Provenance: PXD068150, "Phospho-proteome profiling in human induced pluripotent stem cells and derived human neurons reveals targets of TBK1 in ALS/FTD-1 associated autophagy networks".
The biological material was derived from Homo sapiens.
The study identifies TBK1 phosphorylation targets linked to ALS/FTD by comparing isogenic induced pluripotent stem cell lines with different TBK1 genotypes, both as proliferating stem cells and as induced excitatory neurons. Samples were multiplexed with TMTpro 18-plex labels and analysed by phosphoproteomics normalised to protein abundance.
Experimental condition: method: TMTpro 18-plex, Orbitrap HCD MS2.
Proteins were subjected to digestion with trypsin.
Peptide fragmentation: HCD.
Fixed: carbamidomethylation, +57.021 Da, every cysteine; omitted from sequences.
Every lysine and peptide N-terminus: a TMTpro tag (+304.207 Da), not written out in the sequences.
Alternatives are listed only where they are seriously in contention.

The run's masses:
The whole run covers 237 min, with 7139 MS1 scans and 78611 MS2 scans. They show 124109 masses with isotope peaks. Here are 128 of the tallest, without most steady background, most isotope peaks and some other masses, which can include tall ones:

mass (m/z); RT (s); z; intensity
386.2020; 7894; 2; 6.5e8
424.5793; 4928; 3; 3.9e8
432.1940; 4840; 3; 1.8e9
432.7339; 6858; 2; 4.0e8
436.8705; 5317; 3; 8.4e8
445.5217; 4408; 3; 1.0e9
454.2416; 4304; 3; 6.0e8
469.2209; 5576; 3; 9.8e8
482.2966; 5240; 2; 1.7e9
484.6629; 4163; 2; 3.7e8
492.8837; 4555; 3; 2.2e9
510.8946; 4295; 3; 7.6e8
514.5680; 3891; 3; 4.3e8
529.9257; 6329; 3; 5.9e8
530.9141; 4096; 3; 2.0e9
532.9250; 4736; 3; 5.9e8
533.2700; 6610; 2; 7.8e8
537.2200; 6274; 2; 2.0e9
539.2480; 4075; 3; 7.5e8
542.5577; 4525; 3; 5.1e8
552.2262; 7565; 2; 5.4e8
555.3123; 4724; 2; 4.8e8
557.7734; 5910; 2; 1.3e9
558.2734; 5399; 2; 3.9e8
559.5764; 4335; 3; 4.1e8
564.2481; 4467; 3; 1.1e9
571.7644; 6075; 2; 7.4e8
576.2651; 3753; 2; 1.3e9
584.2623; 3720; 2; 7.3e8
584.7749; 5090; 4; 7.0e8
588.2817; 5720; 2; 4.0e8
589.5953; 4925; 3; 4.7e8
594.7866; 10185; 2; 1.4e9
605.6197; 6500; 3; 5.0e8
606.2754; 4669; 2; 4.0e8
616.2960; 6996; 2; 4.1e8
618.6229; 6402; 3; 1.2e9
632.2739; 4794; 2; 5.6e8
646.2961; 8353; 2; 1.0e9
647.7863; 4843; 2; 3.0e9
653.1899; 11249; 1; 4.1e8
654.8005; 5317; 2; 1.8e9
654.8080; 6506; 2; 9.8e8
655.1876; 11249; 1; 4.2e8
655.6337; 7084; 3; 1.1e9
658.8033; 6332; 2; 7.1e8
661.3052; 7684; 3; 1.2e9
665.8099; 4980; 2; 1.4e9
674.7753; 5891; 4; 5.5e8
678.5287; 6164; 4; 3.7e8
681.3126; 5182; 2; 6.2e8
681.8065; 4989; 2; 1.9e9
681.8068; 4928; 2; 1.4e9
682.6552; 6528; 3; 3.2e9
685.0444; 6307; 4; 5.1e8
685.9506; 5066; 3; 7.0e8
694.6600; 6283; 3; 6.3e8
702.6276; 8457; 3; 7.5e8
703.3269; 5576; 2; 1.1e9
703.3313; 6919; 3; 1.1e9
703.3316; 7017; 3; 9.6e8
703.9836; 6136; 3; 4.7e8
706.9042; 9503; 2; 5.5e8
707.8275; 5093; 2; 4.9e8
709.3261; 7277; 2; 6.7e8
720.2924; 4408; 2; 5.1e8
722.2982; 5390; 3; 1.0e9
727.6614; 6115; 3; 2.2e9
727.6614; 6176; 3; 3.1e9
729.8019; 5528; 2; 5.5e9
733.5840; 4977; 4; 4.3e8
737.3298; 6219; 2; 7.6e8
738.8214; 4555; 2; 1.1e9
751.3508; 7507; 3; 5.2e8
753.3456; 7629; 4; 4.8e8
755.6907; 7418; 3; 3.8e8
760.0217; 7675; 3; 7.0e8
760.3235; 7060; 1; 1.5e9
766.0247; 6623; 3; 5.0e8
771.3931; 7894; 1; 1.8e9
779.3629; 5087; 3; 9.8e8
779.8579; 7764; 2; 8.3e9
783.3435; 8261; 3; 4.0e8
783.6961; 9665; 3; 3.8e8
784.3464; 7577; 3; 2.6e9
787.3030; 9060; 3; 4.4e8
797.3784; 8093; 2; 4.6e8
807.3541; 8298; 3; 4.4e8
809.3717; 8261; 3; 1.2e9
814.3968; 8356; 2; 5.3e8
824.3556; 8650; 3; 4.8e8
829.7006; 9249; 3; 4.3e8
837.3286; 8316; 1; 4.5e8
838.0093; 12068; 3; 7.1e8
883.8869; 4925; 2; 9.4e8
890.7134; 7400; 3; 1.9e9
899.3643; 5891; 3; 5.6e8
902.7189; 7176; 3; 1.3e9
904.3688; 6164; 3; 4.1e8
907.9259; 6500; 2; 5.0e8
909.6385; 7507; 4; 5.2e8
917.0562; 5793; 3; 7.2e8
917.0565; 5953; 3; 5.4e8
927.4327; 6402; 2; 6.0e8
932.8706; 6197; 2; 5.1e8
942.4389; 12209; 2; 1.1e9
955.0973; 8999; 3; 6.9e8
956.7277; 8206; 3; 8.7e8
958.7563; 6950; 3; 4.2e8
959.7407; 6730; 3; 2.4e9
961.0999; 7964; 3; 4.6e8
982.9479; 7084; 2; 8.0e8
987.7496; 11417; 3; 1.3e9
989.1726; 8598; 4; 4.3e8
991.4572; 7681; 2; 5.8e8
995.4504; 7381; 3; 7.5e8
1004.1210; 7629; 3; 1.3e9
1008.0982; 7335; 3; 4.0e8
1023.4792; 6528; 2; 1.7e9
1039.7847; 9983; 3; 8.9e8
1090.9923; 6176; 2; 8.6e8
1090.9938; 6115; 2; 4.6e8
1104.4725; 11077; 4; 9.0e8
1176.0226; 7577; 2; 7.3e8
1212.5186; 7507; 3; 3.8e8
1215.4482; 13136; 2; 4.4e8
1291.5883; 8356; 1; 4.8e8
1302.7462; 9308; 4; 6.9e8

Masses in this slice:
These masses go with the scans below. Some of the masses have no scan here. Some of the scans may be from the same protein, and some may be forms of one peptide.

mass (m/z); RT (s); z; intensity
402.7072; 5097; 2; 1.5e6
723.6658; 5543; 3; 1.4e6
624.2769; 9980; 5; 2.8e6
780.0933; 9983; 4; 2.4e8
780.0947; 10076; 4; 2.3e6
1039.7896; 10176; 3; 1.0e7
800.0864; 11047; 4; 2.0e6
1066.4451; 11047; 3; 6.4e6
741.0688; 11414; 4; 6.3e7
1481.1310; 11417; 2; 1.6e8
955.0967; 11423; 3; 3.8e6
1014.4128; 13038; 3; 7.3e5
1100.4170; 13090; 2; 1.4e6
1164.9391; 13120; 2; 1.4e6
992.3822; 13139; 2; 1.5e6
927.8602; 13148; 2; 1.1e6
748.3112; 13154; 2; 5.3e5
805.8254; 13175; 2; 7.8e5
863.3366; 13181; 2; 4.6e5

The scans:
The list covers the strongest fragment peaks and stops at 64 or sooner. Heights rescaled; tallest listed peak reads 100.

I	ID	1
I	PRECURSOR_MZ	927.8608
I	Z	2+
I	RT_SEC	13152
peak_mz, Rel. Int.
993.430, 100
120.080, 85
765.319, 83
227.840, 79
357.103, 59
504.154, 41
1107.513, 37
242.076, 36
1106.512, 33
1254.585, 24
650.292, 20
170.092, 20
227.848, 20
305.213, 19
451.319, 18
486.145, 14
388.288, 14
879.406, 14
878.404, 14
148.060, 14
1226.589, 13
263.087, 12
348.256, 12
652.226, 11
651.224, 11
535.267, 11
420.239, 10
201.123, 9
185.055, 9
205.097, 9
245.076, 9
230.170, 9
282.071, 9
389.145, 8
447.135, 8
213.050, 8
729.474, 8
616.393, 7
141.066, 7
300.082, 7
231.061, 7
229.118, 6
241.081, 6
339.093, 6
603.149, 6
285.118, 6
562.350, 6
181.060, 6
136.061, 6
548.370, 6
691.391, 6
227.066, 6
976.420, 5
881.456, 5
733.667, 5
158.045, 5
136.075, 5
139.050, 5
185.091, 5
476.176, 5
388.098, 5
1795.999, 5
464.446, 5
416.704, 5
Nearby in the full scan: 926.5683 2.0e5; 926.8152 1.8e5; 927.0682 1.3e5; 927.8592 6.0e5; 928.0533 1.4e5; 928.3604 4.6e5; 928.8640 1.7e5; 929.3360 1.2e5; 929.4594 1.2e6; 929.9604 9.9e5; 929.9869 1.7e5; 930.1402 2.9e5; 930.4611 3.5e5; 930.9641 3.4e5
Peak identities: 148.060 = y1 +E, 263.087 = y2 +D, 420.239 = b1 +D, 535.267 = b2 +D, 650.292 = b3 +D, 765.319 = b4 +D, 878.404 = b5 +I, 993.430 = b6 +D, 1106.512 = b7 +L, 245.076 = y2-18, 447.135 = y4-98, 504.154 = y5-98, 651.224 = y6-98, 201.123 = int. DI-28, 205.097 = int. FG, 229.118 = int. DI, 231.061 = int. DD, 120.080 = F immonium, 305.213 = whole tag, 879.406 = b5 isotope, 1107.513 = b7 isotope
Proposed peptides:
  DDDDIDLFGS[Phospho]DDE (secure, 99%)

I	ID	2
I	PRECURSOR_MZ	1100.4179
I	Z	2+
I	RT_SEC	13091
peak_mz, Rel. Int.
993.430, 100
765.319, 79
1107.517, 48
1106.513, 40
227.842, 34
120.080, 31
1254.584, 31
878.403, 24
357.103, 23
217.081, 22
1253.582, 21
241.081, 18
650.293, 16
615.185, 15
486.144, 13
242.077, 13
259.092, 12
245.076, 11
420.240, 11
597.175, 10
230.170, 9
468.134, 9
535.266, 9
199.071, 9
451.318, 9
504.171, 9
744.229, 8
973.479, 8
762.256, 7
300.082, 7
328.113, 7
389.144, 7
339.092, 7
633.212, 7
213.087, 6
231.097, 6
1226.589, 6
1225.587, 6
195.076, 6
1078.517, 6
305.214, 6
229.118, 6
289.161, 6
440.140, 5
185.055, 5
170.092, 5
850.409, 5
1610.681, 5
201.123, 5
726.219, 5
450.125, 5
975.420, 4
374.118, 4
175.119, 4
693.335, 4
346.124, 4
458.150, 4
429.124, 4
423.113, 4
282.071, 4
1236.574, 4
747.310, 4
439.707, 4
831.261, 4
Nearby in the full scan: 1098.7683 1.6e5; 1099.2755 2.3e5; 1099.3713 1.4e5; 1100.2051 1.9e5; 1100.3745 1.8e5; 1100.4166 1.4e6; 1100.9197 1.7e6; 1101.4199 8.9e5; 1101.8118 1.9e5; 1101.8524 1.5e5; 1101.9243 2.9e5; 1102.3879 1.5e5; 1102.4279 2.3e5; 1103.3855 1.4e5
Against scan 1, this peptide measures about 345.11 Da heavier. Recurring here: scan 1's b1, b2, b3, b4, b5, b6 and b7.
Peak identities: 420.240 = b1 +D, 535.266 = b2 +D, 650.293 = b3 +D, 765.319 = b4 +D, 878.403 = b5 +I, 993.430 = b6 +D, 1106.513 = b7 +L, 1253.582 = b8 +F, 217.081 = y2-18, 346.124 = y3-18, 747.310 = b4-18, 975.420 = b6-18, 850.409 = a5, 1078.517 = a7, 1225.587 = a8, 201.123 = int. DI-28, 229.118 = int. DI, 231.097 = int. EE-28, 241.081 = int. EE-18, 245.076 = int. DE, 259.092 = int. EE, 374.118 = int. DEE, 120.080 = F immonium, 305.214 = whole tag, 1107.517 = b7 isotope, 1226.589 = a8 isotope, 1254.584 = b8 isotope
Proposed peptides:
  DDDDIDLFGS[Phospho]DDEEES (favoured, 80%)
  DDDDIDLFGSDDEEES[Phospho] (outside chance, 20%)
The doubt is over which residue is modified.

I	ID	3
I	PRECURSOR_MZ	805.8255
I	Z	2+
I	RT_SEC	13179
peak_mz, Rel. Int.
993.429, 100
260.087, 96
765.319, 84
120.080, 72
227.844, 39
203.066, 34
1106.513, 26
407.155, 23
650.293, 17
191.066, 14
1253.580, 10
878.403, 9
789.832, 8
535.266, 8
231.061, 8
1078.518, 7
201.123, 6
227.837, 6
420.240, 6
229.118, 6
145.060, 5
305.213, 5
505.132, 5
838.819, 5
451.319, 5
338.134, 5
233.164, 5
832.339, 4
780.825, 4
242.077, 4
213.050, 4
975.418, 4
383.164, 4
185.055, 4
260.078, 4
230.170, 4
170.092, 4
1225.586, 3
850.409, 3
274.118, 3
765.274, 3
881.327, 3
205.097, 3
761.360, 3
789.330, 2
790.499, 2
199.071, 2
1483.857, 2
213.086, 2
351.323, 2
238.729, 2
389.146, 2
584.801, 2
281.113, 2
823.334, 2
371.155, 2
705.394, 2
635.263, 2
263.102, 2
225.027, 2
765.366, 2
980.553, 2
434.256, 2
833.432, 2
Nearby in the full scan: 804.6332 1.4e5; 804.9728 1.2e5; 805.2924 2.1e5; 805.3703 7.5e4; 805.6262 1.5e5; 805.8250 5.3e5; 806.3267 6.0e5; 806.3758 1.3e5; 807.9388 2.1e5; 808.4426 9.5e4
Against scan 1, the neutral mass is about 244.07 Da lighter. Shared peaks include that scan's b1, b2, b3, b4, b5, b6 and b7.
Peak identities: 505.132 = y4, 420.240 = b1 +D, 535.266 = b2 +D, 650.293 = b3 +D, 765.319 = b4 +D, 878.403 = b5 +I, 993.429 = b6 +D, 1106.513 = b7 +L, 1253.580 = b8 +F, 203.066 = y2-98, 260.087 = y3-98, 407.155 = y4-98, 635.263 = y6-98, 975.418 = b6-18, 850.409 = a5, 1078.518 = a7, 1225.586 = a8, 201.123 = int. DI-28, 205.097 = int. FG, 225.027 = int. GS[Phospho], 229.118 = int. DI, 231.061 = int. DD, 120.080 = F immonium, 305.213 = whole tag
Proposed peptides:
  DDDDIDLFGS[Phospho]D (secure, 99%)

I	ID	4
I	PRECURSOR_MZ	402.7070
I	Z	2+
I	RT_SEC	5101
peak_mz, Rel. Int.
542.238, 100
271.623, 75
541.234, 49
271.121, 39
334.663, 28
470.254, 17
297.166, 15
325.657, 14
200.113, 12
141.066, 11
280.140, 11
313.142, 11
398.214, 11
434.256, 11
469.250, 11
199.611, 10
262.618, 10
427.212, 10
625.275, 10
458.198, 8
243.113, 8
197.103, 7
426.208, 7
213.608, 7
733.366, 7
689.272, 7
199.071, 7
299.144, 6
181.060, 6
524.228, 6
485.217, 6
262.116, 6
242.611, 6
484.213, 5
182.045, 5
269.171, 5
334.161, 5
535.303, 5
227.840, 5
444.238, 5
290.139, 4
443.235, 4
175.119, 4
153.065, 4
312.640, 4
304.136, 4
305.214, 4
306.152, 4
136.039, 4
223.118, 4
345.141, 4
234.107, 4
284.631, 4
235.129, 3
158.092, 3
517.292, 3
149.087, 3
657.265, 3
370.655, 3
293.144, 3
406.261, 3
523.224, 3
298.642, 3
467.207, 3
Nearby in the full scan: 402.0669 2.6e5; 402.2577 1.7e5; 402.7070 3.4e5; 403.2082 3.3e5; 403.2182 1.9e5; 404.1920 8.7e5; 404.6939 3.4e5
Peak identities: no assignments
Proposed peptides: none found

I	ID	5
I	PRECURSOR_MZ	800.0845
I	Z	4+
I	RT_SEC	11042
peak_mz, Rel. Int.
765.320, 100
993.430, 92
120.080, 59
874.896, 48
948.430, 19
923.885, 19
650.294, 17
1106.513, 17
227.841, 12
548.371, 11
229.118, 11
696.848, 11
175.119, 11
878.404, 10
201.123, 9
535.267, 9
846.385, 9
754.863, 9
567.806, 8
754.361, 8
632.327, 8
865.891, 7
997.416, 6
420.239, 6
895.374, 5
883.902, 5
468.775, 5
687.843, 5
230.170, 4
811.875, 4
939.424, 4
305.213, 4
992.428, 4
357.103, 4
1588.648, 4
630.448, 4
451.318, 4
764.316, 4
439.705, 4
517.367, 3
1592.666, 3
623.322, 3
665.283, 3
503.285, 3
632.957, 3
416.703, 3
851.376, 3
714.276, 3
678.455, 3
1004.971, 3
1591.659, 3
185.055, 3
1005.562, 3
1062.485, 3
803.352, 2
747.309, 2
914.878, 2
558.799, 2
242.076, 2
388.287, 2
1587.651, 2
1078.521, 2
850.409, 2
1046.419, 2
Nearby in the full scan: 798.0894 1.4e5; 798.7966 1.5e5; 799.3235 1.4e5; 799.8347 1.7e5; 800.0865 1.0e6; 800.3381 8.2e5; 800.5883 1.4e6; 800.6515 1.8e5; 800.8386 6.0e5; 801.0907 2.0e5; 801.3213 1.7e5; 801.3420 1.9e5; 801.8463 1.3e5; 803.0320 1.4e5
Relative to scan 1, the neutral mass is about 1342.60 Da heavier. Recurring here: scan 1's b1, b2, b3, b4, b5, b6 and b7.
Peak identities: 175.119 = y1 +R, 678.455 = y3 +AK, 468.775 = y5(2+) +EE, 803.352 = y10(2+), 420.239 = b1 +D, 535.267 = b2 +D, 650.294 = b3 +D, 765.320 = b4 +D, 878.404 = b5 +I, 993.430 = b6 +D, 1106.513 = b7 +L, 1005.562 = y6-98, 503.285 = y6-98(2+), 567.806 = y7-98(2+), 632.327 = y8-98(2+), 696.848 = y9-98(2+), 754.361 = y10-98(2+), 811.875 = y11-98(2+), 895.374 = y12-98(2+), 923.885 = y13-98(2+), 997.416 = y14-98(2+), 747.309 = b4-18, 850.409 = a5, 1078.521 = a7, 201.123 = int. DI-28, 229.118 = int. DI, 120.080 = F immonium, 305.213 = whole tag, 754.863 = y10-98(2+) isotope
Proposed peptides:
  DDDDIDLFGS[Phospho]DDEEES[Phospho]EEAKR (secure, 99%)

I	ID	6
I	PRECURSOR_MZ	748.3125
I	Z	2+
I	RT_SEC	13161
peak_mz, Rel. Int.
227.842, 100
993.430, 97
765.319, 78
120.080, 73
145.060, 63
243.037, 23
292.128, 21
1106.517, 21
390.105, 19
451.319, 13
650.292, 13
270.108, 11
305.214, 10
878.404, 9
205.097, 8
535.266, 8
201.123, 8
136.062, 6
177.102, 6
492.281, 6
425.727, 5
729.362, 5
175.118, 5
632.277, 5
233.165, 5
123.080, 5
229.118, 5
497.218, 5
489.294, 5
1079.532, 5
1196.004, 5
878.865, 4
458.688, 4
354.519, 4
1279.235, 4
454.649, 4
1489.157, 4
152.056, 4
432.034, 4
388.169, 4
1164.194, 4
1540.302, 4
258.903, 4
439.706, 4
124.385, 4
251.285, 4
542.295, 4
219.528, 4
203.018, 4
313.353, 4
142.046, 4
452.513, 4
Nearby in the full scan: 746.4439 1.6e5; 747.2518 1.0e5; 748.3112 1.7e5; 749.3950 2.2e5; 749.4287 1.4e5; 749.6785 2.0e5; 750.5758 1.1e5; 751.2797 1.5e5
Against scan 3, this peptide measures about 115.03 Da lighter. Shared peaks include that scan's b2, b3, b4, b5, b6 and b7. Shifted by that mass: scan 3's y4 to 390.105 (y3 here).
Peak identities: 243.037 = y2 +GS[Phospho], 390.105 = y3 +F, 535.266 = b2 +DD, 650.292 = b3 +D, 765.319 = b4 +D, 878.404 = b5 +I, 993.430 = b6 +D, 1106.517 = b7 +L, 145.060 = y2-98, 292.128 = y3-98, 632.277 = b3-18, 177.102 = int. FG-28, 201.123 = int. DI-28, 205.097 = int. FG, 229.118 = int. DI, 120.080 = F immonium, 305.214 = whole tag
Proposed peptides:
  DDDDIDLFGS[Phospho] (secure, 99%)

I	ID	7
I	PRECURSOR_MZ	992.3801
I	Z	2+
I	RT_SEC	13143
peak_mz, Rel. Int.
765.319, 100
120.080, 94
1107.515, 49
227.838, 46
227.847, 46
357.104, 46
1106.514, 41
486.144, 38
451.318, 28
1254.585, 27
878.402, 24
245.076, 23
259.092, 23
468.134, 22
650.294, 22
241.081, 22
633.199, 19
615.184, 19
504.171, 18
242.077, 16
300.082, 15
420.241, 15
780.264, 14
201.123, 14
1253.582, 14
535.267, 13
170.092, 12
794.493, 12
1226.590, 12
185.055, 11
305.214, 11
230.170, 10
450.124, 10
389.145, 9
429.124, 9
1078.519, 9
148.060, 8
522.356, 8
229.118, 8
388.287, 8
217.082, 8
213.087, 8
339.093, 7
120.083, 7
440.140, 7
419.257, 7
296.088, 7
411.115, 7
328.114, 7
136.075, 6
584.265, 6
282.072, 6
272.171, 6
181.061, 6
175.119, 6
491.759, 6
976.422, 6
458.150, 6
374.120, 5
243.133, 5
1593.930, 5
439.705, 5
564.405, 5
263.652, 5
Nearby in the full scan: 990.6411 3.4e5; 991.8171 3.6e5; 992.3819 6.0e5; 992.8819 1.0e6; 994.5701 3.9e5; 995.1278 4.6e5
Relative to scan 1, the neutral mass is about 129.04 Da heavier. Shared peaks include that scan's b1, b2, b3, b4, b5, b7 and y1.
Peak identities: 148.060 = y1 +E, 420.241 = b1 +D, 535.267 = b2 +D, 650.294 = b3 +D, 765.319 = b4 +D, 878.402 = b5 +I, 1106.514 = b7 +DL, 1253.582 = b8 +F, 259.092 = y2-18, 374.120 = y3-18, 633.199 = y6-98, 780.264 = y7-98, 1078.519 = a7, 120.080 = F immonium, 305.214 = whole tag, 1107.515 = b7 isotope
Proposed peptides:
  DDDDIDLFGS[Phospho]DDEE (secure, 99%)

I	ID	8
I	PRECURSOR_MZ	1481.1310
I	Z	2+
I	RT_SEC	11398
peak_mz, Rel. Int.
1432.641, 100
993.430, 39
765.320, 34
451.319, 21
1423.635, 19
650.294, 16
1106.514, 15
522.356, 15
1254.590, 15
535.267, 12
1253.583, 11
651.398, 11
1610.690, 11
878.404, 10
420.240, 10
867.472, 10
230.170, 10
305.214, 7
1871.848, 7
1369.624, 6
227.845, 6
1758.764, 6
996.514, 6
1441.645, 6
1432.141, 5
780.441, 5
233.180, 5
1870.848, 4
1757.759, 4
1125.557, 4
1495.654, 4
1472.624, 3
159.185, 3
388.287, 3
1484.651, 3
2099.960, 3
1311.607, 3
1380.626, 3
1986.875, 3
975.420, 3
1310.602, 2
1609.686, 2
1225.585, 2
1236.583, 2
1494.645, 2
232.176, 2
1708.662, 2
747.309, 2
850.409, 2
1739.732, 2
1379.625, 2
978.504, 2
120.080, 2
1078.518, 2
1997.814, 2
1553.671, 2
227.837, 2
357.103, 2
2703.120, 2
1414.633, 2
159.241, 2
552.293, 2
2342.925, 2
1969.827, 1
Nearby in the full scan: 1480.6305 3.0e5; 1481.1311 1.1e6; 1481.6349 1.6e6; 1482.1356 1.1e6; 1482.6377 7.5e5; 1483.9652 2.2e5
Relative to scan 5, this peptide measures about 236.06 Da lighter. Recurring here: that scan's b1, b2, b3, b4, b5, b6 and b7.
Peak identities: 451.319 = y1 +K, 522.356 = y2 +A, 651.398 = y3 +E, 780.441 = y4 +E, 867.472 = y5 +S, 996.514 = y6 +E, 1125.557 = y7 +E, 1254.590 = y8 +E, 1369.624 = y9 +D, 1484.651 = y10 +D, 1708.662 = y12 +GS[Phospho], 420.240 = b1 +D, 535.267 = b2 +D, 650.294 = b3 +D, 765.320 = b4 +D, 878.404 = b5 +I, 993.430 = b6 +D, 1106.514 = b7 +L, 1253.583 = b8 +F, 1310.602 = b9 +G, 978.504 = y6-18, 1236.583 = y8-18, 1553.671 = y11-98, 1610.690 = y12-98, 1757.759 = y13-98, 1870.848 = y14-98, 747.309 = b4-18, 975.420 = b6-18, 1379.625 = b10-98, 1494.645 = b11-98, 1609.686 = b12-98, 850.409 = a5, 1078.518 = a7, 1225.585 = a8, 1432.141 = prec-98(2+), 1472.624 = prec-17(2+), 120.080 = F immonium, 305.214 = whole tag, 1311.607 = b9 isotope, 1380.626 = b10-98 isotope, 1495.654 = b11-98 isotope, 1758.764 = y13-98 isotope, 1871.848 = y14-98 isotope
Proposed peptides:
  DDDDIDLFGS[Phospho]DDEEESEEAK (secure, 99%)

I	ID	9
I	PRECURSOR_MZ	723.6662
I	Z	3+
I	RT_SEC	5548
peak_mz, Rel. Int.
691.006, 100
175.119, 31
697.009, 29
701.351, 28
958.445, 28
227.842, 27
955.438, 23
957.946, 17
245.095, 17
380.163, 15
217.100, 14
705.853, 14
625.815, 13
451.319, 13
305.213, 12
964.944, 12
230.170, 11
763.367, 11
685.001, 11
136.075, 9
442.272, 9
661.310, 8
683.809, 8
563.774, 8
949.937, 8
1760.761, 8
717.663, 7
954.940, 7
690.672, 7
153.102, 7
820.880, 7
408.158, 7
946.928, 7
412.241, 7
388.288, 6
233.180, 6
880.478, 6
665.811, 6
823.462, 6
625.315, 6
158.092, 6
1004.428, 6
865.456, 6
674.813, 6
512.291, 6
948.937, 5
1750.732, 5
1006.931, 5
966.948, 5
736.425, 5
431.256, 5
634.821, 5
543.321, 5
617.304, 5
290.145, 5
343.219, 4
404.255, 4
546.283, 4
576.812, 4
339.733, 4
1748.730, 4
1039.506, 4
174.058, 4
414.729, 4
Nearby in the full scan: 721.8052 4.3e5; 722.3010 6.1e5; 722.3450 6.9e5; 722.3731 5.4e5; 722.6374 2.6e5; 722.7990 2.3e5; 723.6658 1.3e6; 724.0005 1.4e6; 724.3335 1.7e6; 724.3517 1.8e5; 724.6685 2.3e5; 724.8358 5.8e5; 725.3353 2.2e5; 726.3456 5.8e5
Peak identities: 175.119 = y1 +R, 339.733 = y3(2+) +AK, 404.255 = y4(2+) +E, 512.291 = y6(2+) +SE, 576.812 = y7(2+) +E, 705.853 = y9(2+) +EE, 763.367 = y10(2+) +D, 820.880 = y11(2+) +D, 158.092 = y1-17, 431.256 = b2-98, 546.283 = b3-98, 661.310 = b4-98, 691.006 = prec-98(3+), 717.663 = prec-18(3+), 305.213 = whole tag
Proposed peptides:
  GS[Phospho]DDEEESEEAKR (secure, 99%)

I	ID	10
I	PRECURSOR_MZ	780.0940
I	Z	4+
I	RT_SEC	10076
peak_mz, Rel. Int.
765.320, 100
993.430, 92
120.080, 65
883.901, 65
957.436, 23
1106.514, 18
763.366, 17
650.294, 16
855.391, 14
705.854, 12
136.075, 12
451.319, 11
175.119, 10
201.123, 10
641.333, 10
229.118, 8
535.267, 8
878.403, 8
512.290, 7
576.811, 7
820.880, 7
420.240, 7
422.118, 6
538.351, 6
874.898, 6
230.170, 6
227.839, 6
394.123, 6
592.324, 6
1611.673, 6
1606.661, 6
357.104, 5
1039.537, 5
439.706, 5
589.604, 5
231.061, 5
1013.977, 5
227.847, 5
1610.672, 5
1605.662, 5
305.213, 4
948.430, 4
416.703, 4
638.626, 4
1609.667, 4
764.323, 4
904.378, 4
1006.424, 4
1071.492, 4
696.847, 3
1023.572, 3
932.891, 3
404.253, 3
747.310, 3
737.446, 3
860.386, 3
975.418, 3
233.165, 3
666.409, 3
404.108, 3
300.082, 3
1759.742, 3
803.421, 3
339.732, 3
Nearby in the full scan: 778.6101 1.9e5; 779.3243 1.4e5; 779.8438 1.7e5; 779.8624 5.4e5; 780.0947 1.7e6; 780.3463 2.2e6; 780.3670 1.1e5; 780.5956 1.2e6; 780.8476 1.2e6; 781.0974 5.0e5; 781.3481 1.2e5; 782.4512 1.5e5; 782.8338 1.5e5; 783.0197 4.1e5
Compared with scan 5, this peptide measures about 79.96 Da lighter. Recurring here: scan 5's b1, b2, b3, b4, b5, b6, b7 and y1. Shifted by that mass, divided by the ion's charge: that scan's y10(2+) to 763.366.
Peak identities: 175.119 = y1 +R, 339.732 = y3(2+) +AK, 404.253 = y4(2+) +E, 1023.572 = y6 +SE, 512.290 = y6(2+), 576.811 = y7(2+) +E, 641.333 = y8(2+) +E, 705.854 = y9(2+) +E, 763.366 = y10(2+) +D, 820.880 = y11(2+) +D, 904.378 = y12(2+) +S[Phospho], 932.891 = y13(2+) +G, 1006.424 = y14(2+) +F, 420.240 = b1 +D, 535.267 = b2 +D, 650.294 = b3 +D, 765.320 = b4 +D, 878.403 = b5 +I, 993.430 = b6 +D, 1106.514 = b7 +L, 696.847 = y9-18(2+), 855.391 = y12-98(2+), 883.901 = y13-98(2+), 957.436 = y14-98(2+), 1013.977 = y15-98(2+), 1071.492 = y16-98(2+), 860.386 = b5-18, 975.418 = b6-18, 1609.667 = b12-98, 201.123 = int. DI-28, 229.118 = int. DI, 231.061 = int. DD, 120.080 = F immonium, 305.213 = whole tag, 1610.672 = b12-98 isotope, 1611.673 = b12-98 2nd isotope
Proposed peptides:
  DDDDIDLFGS[Phospho]DDEEESEEAKR (secure, 99%)

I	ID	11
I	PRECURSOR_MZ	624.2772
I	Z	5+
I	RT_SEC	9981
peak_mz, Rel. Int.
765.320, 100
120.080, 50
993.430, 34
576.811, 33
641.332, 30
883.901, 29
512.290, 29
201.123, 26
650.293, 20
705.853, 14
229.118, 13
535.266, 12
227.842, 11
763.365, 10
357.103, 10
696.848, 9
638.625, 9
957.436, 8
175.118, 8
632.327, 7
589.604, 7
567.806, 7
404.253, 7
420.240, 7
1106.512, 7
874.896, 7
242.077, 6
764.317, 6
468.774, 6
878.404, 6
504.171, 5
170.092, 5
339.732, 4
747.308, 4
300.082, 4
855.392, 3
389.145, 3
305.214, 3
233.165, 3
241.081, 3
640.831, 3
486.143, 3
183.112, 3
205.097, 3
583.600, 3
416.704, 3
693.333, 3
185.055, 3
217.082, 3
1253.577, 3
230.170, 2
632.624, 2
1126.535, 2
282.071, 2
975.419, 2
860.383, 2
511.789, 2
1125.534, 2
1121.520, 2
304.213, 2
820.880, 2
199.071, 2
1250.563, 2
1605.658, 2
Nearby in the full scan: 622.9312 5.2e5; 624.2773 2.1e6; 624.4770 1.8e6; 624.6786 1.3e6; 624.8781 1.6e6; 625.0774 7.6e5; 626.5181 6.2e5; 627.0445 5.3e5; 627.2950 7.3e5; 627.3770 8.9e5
The same neutral mass as scan 10, at another charge, but 2 min earlier. Recurring here: that scan's y3(2+), y4(2+), y6(2+), y7(2+), y8(2+), y9(2+), y10(2+) and y11(2+).
Peak identities: 175.118 = y1 +R, 304.213 = y2(2+) +K, 339.732 = y3(2+) +A, 404.253 = y4(2+) +E, 468.774 = y5(2+) +E, 512.290 = y6(2+) +S, 576.811 = y7(2+) +E, 641.332 = y8(2+) +E, 705.853 = y9(2+) +E, 763.365 = y10(2+) +D, 820.880 = y11(2+) +D, 420.240 = b1 +D, 535.266 = b2 +D, 650.293 = b3 +D, 765.320 = b4 +D, 878.404 = b5 +I, 993.430 = b6 +D, 1106.512 = b7 +L, 1253.577 = b8 +F, 567.806 = y7-18(2+), 632.327 = y8-18(2+), 696.848 = y9-18(2+), 855.392 = y12-98(2+), 883.901 = y13-98(2+), 957.436 = y14-98(2+), 747.308 = b4-18, 975.419 = b6-18, 199.071 = int. ES-18, 201.123 = int. DI-28, 205.097 = int. FG, 217.082 = int. ES, 229.118 = int. DI, 120.080 = F immonium, 305.214 = whole tag
Proposed peptides:
  DDDDIDLFGS[Phospho]DDEEESEEAKR (secure, 99%)

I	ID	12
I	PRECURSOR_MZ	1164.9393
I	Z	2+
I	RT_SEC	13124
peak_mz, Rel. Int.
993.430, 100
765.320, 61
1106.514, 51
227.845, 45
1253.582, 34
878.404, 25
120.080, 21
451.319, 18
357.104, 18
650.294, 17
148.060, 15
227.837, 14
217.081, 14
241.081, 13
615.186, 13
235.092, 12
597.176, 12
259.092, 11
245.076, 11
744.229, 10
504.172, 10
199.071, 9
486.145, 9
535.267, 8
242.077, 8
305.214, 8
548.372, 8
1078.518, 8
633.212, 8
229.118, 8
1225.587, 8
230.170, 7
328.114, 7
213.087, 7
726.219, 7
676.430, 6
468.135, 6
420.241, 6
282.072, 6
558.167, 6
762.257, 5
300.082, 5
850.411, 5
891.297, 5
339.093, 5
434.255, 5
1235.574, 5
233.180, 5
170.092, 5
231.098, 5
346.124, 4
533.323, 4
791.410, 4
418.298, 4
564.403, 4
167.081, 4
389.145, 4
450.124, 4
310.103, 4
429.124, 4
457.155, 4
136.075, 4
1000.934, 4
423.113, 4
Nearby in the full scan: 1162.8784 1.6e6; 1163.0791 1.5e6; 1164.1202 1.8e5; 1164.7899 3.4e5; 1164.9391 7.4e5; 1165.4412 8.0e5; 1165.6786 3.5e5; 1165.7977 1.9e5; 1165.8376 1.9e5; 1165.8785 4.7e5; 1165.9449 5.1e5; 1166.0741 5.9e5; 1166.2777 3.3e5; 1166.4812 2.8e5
Against scan 7, the neutral mass is about 345.12 Da heavier. Recurring here: scan 7's b1, b2, b3, b4, b5, b7, b8 and y1.
Peak identities: 148.060 = y1 +E, 235.092 = y2 +S, 420.241 = b1 +D, 535.267 = b2 +D, 650.294 = b3 +D, 765.320 = b4 +D, 878.404 = b5 +I, 993.430 = b6 +D, 1106.514 = b7 +L, 1253.582 = b8 +F, 217.081 = y2-18, 346.124 = y3-18, 1235.574 = b8-18, 850.411 = a5, 1078.518 = a7, 1225.587 = a8, 229.118 = int. DI, 231.098 = int. EE-28, 241.081 = int. EE-18, 245.076 = int. DE, 259.092 = int. EE, 120.080 = F immonium, 305.214 = whole tag
Proposed peptides:
  DDDDIDLFGS[Phospho]DDEEESE (favoured, 80%)
  DDDDIDLFGSDDEEES[Phospho]E (outside chance, 20%)
The doubt is over which residue is modified.

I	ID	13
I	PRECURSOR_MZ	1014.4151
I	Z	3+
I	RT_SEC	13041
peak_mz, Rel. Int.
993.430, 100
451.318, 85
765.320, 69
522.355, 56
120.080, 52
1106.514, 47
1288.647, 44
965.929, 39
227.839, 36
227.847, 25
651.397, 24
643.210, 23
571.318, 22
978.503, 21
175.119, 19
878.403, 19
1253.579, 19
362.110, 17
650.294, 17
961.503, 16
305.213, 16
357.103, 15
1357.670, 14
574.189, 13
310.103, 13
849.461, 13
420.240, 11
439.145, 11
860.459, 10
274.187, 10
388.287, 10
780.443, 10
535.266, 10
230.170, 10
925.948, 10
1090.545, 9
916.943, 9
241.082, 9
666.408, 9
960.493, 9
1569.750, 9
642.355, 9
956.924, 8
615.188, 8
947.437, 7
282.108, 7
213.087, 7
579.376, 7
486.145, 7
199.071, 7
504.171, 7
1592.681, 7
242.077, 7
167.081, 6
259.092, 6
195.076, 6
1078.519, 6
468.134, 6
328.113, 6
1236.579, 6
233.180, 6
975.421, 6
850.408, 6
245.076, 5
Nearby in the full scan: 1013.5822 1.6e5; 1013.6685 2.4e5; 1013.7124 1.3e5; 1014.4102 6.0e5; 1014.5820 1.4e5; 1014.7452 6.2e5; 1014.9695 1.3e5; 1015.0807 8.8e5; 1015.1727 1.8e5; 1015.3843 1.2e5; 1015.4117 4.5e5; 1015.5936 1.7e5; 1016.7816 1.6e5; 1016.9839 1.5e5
Compared with scan 8, this peptide measures about 79.98 Da heavier. The peaks in common include scan 8's b5, b6, b7, b8, y1, y2, y3 and y4. Shifted by that mass: scan 8's y5 to 947.437.
Peak identities: 451.318 = y1 +K, 522.355 = y2 +A, 651.397 = y3 +E, 780.443 = y4 +E, 947.437 = y5 +S[Phospho], 420.240 = b1 +D, 535.266 = b2 +D, 650.294 = b3 +D, 765.320 = b4 +D, 878.403 = b5 +I, 993.430 = b6 +D, 1106.514 = b7 +L, 1253.579 = b8 +F, 849.461 = y5-98, 978.503 = y6-98, 1236.579 = y8-98, 975.421 = b6-18, 850.408 = a5, 1078.519 = a7, 241.082 = int. EE-18, 245.076 = int. DE, 259.092 = int. EE, 120.080 = F immonium, 305.213 = whole tag
Proposed peptides:
  DDDDIDLFGS[Phospho]DDEEES[Phospho]EEAK (secure, 99%)

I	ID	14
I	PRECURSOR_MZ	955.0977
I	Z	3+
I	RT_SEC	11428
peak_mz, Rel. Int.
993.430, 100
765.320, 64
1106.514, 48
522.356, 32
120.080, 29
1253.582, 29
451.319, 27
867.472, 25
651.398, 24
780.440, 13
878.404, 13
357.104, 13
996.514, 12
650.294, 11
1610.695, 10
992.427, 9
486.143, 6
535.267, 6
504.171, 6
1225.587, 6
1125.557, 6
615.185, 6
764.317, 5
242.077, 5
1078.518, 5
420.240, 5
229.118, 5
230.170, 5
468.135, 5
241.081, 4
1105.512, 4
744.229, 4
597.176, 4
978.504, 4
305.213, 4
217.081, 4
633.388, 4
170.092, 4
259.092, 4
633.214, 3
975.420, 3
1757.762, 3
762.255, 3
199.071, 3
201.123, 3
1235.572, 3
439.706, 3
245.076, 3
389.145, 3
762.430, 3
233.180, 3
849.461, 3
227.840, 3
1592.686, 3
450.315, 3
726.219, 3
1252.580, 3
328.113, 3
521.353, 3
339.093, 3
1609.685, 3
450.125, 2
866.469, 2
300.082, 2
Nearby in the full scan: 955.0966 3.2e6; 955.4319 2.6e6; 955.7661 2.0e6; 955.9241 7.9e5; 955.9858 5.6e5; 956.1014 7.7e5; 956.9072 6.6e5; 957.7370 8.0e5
Relative to scan 8, the neutral mass is about 97.98 Da lighter. Recurring here: that scan's b8, y1, y2, y3, y4, y5, y6 and y7. Shifted by that mass: scan 8's y12 to 1610.695.
Peak identities: 451.319 = y1 +K, 522.356 = y2 +A, 651.398 = y3 +E, 780.440 = y4 +E, 867.472 = y5 +S, 996.514 = y6 +E, 1125.557 = y7 +E, 1610.695 = y12, 1757.762 = y13 +F, 420.240 = b1 +D, 535.267 = b2 +D, 650.294 = b3 +D, 765.320 = b4 +D, 878.404 = b5 +I, 993.430 = b6 +D, 1106.514 = b7 +L, 1253.582 = b8 +F, 1609.685 = b12, 633.388 = y3-18, 762.430 = y4-18, 849.461 = y5-18, 978.504 = y6-18, 1592.686 = y12-18, 975.420 = b6-18, 1235.572 = b8-18, 1078.518 = a7, 1225.587 = a8, 199.071 = int. ES-18, 201.123 = int. DI-28, 217.081 = int. ES, 229.118 = int. DI, 241.081 = int. EE-18, 242.077 = int. GS[Dehydrated]D, 245.076 = int. DE, 259.092 = int. EE, 300.082 = int. S[Dehydrated]DD, 357.104 = int. GS[Dehydrated]DD, 389.145 = int. FGS[Dehydrated]D, 120.080 = F immonium, 305.213 = whole tag
Proposed peptides:
  DDDDIDLFGS[Dehydrated]DDEEESEEAK (favoured, 70%)
  DDDDIDLFGSDD[Dehydrated]EEESEEAK (outside chance, 5%)
  DDDDIDLFGSD[Dehydrated]DEEESEEAK (outside chance, 5%)
The doubt is over which residue is modified.

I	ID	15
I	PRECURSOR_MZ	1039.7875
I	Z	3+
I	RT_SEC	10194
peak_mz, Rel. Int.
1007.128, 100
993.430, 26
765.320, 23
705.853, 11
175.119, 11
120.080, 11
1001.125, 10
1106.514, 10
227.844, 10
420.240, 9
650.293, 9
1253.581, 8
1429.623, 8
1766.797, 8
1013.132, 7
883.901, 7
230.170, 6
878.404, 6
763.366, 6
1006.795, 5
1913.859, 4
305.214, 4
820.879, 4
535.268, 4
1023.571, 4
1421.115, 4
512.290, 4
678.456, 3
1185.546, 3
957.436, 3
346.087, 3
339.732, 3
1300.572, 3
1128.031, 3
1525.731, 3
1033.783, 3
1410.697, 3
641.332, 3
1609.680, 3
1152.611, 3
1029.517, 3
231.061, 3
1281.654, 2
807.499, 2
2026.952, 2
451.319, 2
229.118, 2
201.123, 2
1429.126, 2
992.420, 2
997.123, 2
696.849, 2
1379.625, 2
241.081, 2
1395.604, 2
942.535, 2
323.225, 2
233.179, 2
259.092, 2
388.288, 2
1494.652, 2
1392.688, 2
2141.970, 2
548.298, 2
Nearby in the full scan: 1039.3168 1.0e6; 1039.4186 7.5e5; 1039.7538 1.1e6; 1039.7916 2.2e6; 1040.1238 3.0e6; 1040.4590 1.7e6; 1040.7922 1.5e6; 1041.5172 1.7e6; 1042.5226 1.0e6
The same neutral mass as scan 10, in a different charge state, but 2 min later. Shared peaks include scan 10's y1, y3(2+), y6, y6(2+), y8(2+), y9(2+), y10(2+) and y11(2+).
Peak identities: 175.119 = y1 +R, 678.456 = y3 +AK, 339.732 = y3(2+), 807.499 = y4 +E, 1023.571 = y6 +SE, 512.290 = y6(2+), 1152.611 = y7 +E, 1281.654 = y8 +E, 641.332 = y8(2+), 1410.697 = y9 +E, 705.853 = y9(2+), 1525.731 = y10 +D, 763.366 = y10(2+), 820.879 = y11(2+) +D, 420.240 = b1 +D, 535.268 = b2 +D, 650.293 = b3 +D, 765.320 = b4 +D, 878.404 = b5 +I, 993.430 = b6 +D, 1106.514 = b7 +L, 1253.581 = b8 +F, 1392.688 = y9-18, 696.849 = y9-18(2+), 1766.797 = y13-98, 883.901 = y13-98(2+), 1913.859 = y14-98, 957.436 = y14-98(2+), 2026.952 = y15-98, 2141.970 = y16-98, 1128.031 = y17-98(2+), 1185.546 = y18-98(2+), 1300.572 = y20-98(2+), 1379.625 = b10-98, 1494.652 = b11-98, 1609.680 = b12-98, 1007.128 = prec-98(3+), 1033.783 = prec-18(3+), 201.123 = int. DI-28, 229.118 = int. DI, 231.061 = int. DD, 241.081 = int. EE-18, 259.092 = int. EE, 346.087 = int. DDD, 120.080 = F immonium, 305.214 = whole tag
Proposed peptides:
  DDDDIDLFGS[Phospho]DDEEESEEAKR (secure, 99%)

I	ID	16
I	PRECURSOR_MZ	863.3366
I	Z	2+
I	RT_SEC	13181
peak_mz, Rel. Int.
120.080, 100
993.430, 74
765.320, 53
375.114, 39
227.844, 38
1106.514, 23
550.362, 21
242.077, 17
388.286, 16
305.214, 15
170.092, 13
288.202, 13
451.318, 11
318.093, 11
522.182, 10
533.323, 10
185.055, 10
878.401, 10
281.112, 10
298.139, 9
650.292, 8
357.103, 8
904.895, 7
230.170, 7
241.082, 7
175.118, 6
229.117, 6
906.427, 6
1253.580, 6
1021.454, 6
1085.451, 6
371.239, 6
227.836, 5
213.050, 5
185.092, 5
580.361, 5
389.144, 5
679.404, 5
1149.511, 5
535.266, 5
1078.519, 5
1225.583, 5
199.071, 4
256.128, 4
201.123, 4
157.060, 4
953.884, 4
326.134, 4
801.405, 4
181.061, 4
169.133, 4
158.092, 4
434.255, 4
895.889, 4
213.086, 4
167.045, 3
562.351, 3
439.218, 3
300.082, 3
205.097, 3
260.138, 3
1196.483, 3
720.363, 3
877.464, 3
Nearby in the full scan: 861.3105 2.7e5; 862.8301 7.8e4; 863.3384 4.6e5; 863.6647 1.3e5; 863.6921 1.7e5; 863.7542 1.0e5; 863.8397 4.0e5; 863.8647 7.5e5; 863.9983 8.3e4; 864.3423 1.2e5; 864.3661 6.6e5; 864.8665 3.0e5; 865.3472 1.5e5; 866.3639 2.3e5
Against scan 3, the neutral mass is about 115.02 Da heavier. Shared peaks include scan 3's b2, b3, b4, b5, b6, b7 and b8.
Peak identities: 535.266 = b2 +DD, 650.292 = b3 +D, 765.320 = b4 +D, 878.401 = b5 +I, 993.430 = b6 +D, 1106.514 = b7 +L, 1253.580 = b8 +F, 318.093 = y3-98, 375.114 = y4-98, 522.182 = y5-98, 1078.519 = a7, 1225.583 = a8, 201.123 = int. DI-28, 205.097 = int. FG, 229.117 = int. DI, 120.080 = F immonium, 305.214 = whole tag
Proposed peptides:
  DDDDIDLFGS[Phospho]DD (secure, 99%)

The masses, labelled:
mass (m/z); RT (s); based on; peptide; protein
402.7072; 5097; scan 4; not assigned; -
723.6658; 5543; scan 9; GS[Phospho]DDEEESEEAKR; EEF1B2
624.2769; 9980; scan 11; DDDDIDLFGS[Phospho]DDEEESEEAKR; EEF1B2
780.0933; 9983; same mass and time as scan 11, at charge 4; DDDDIDLFGS[Phospho]DDEEESEEAKR; EEF1B2
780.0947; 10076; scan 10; DDDDIDLFGS[Phospho]DDEEESEEAKR; EEF1B2
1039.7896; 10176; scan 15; DDDDIDLFGS[Phospho]DDEEESEEAKR; EEF1B2
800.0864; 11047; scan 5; DDDDIDLFGS[Phospho]DDEEES[Phospho]EEAKR; EEF1B2
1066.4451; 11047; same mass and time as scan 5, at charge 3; DDDDIDLFGS[Phospho]DDEEES[Phospho]EEAKR; EEF1B2
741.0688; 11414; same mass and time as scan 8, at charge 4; DDDDIDLFGS[Phospho]DDEEESEEAK; EEF1B2
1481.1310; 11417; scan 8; DDDDIDLFGS[Phospho]DDEEESEEAK; EEF1B2
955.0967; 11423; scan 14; DDDDIDLFGS[Dehydrated]DDEEESEEAK (site uncertain); EEF1B2
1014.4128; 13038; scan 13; DDDDIDLFGS[Phospho]DDEEES[Phospho]EEAK; EEF1B2
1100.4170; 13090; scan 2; DDDDIDLFGS[Phospho]DDEEES (site uncertain); EEF1B2
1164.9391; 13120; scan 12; DDDDIDLFGS[Phospho]DDEEESE (site uncertain); EEF1B2
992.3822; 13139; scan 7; DDDDIDLFGS[Phospho]DDEE; EEF1B2
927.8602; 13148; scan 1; DDDDIDLFGS[Phospho]DDE; EEF1B2
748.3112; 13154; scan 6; DDDDIDLFGS[Phospho]; EEF1B2
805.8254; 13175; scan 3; DDDDIDLFGS[Phospho]D; EEF1B2
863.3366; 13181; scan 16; DDDDIDLFGS[Phospho]DD; EEF1B2

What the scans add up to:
- Scans 1, 2, 3, 5, 6, 7, 8, 9, 10, 11, 12, 13, 14, 15 and 16: 10 peptides of Elongation factor 1-beta (EEF1B2, P24534). These scans cover residues 97-117 of its 225 residues.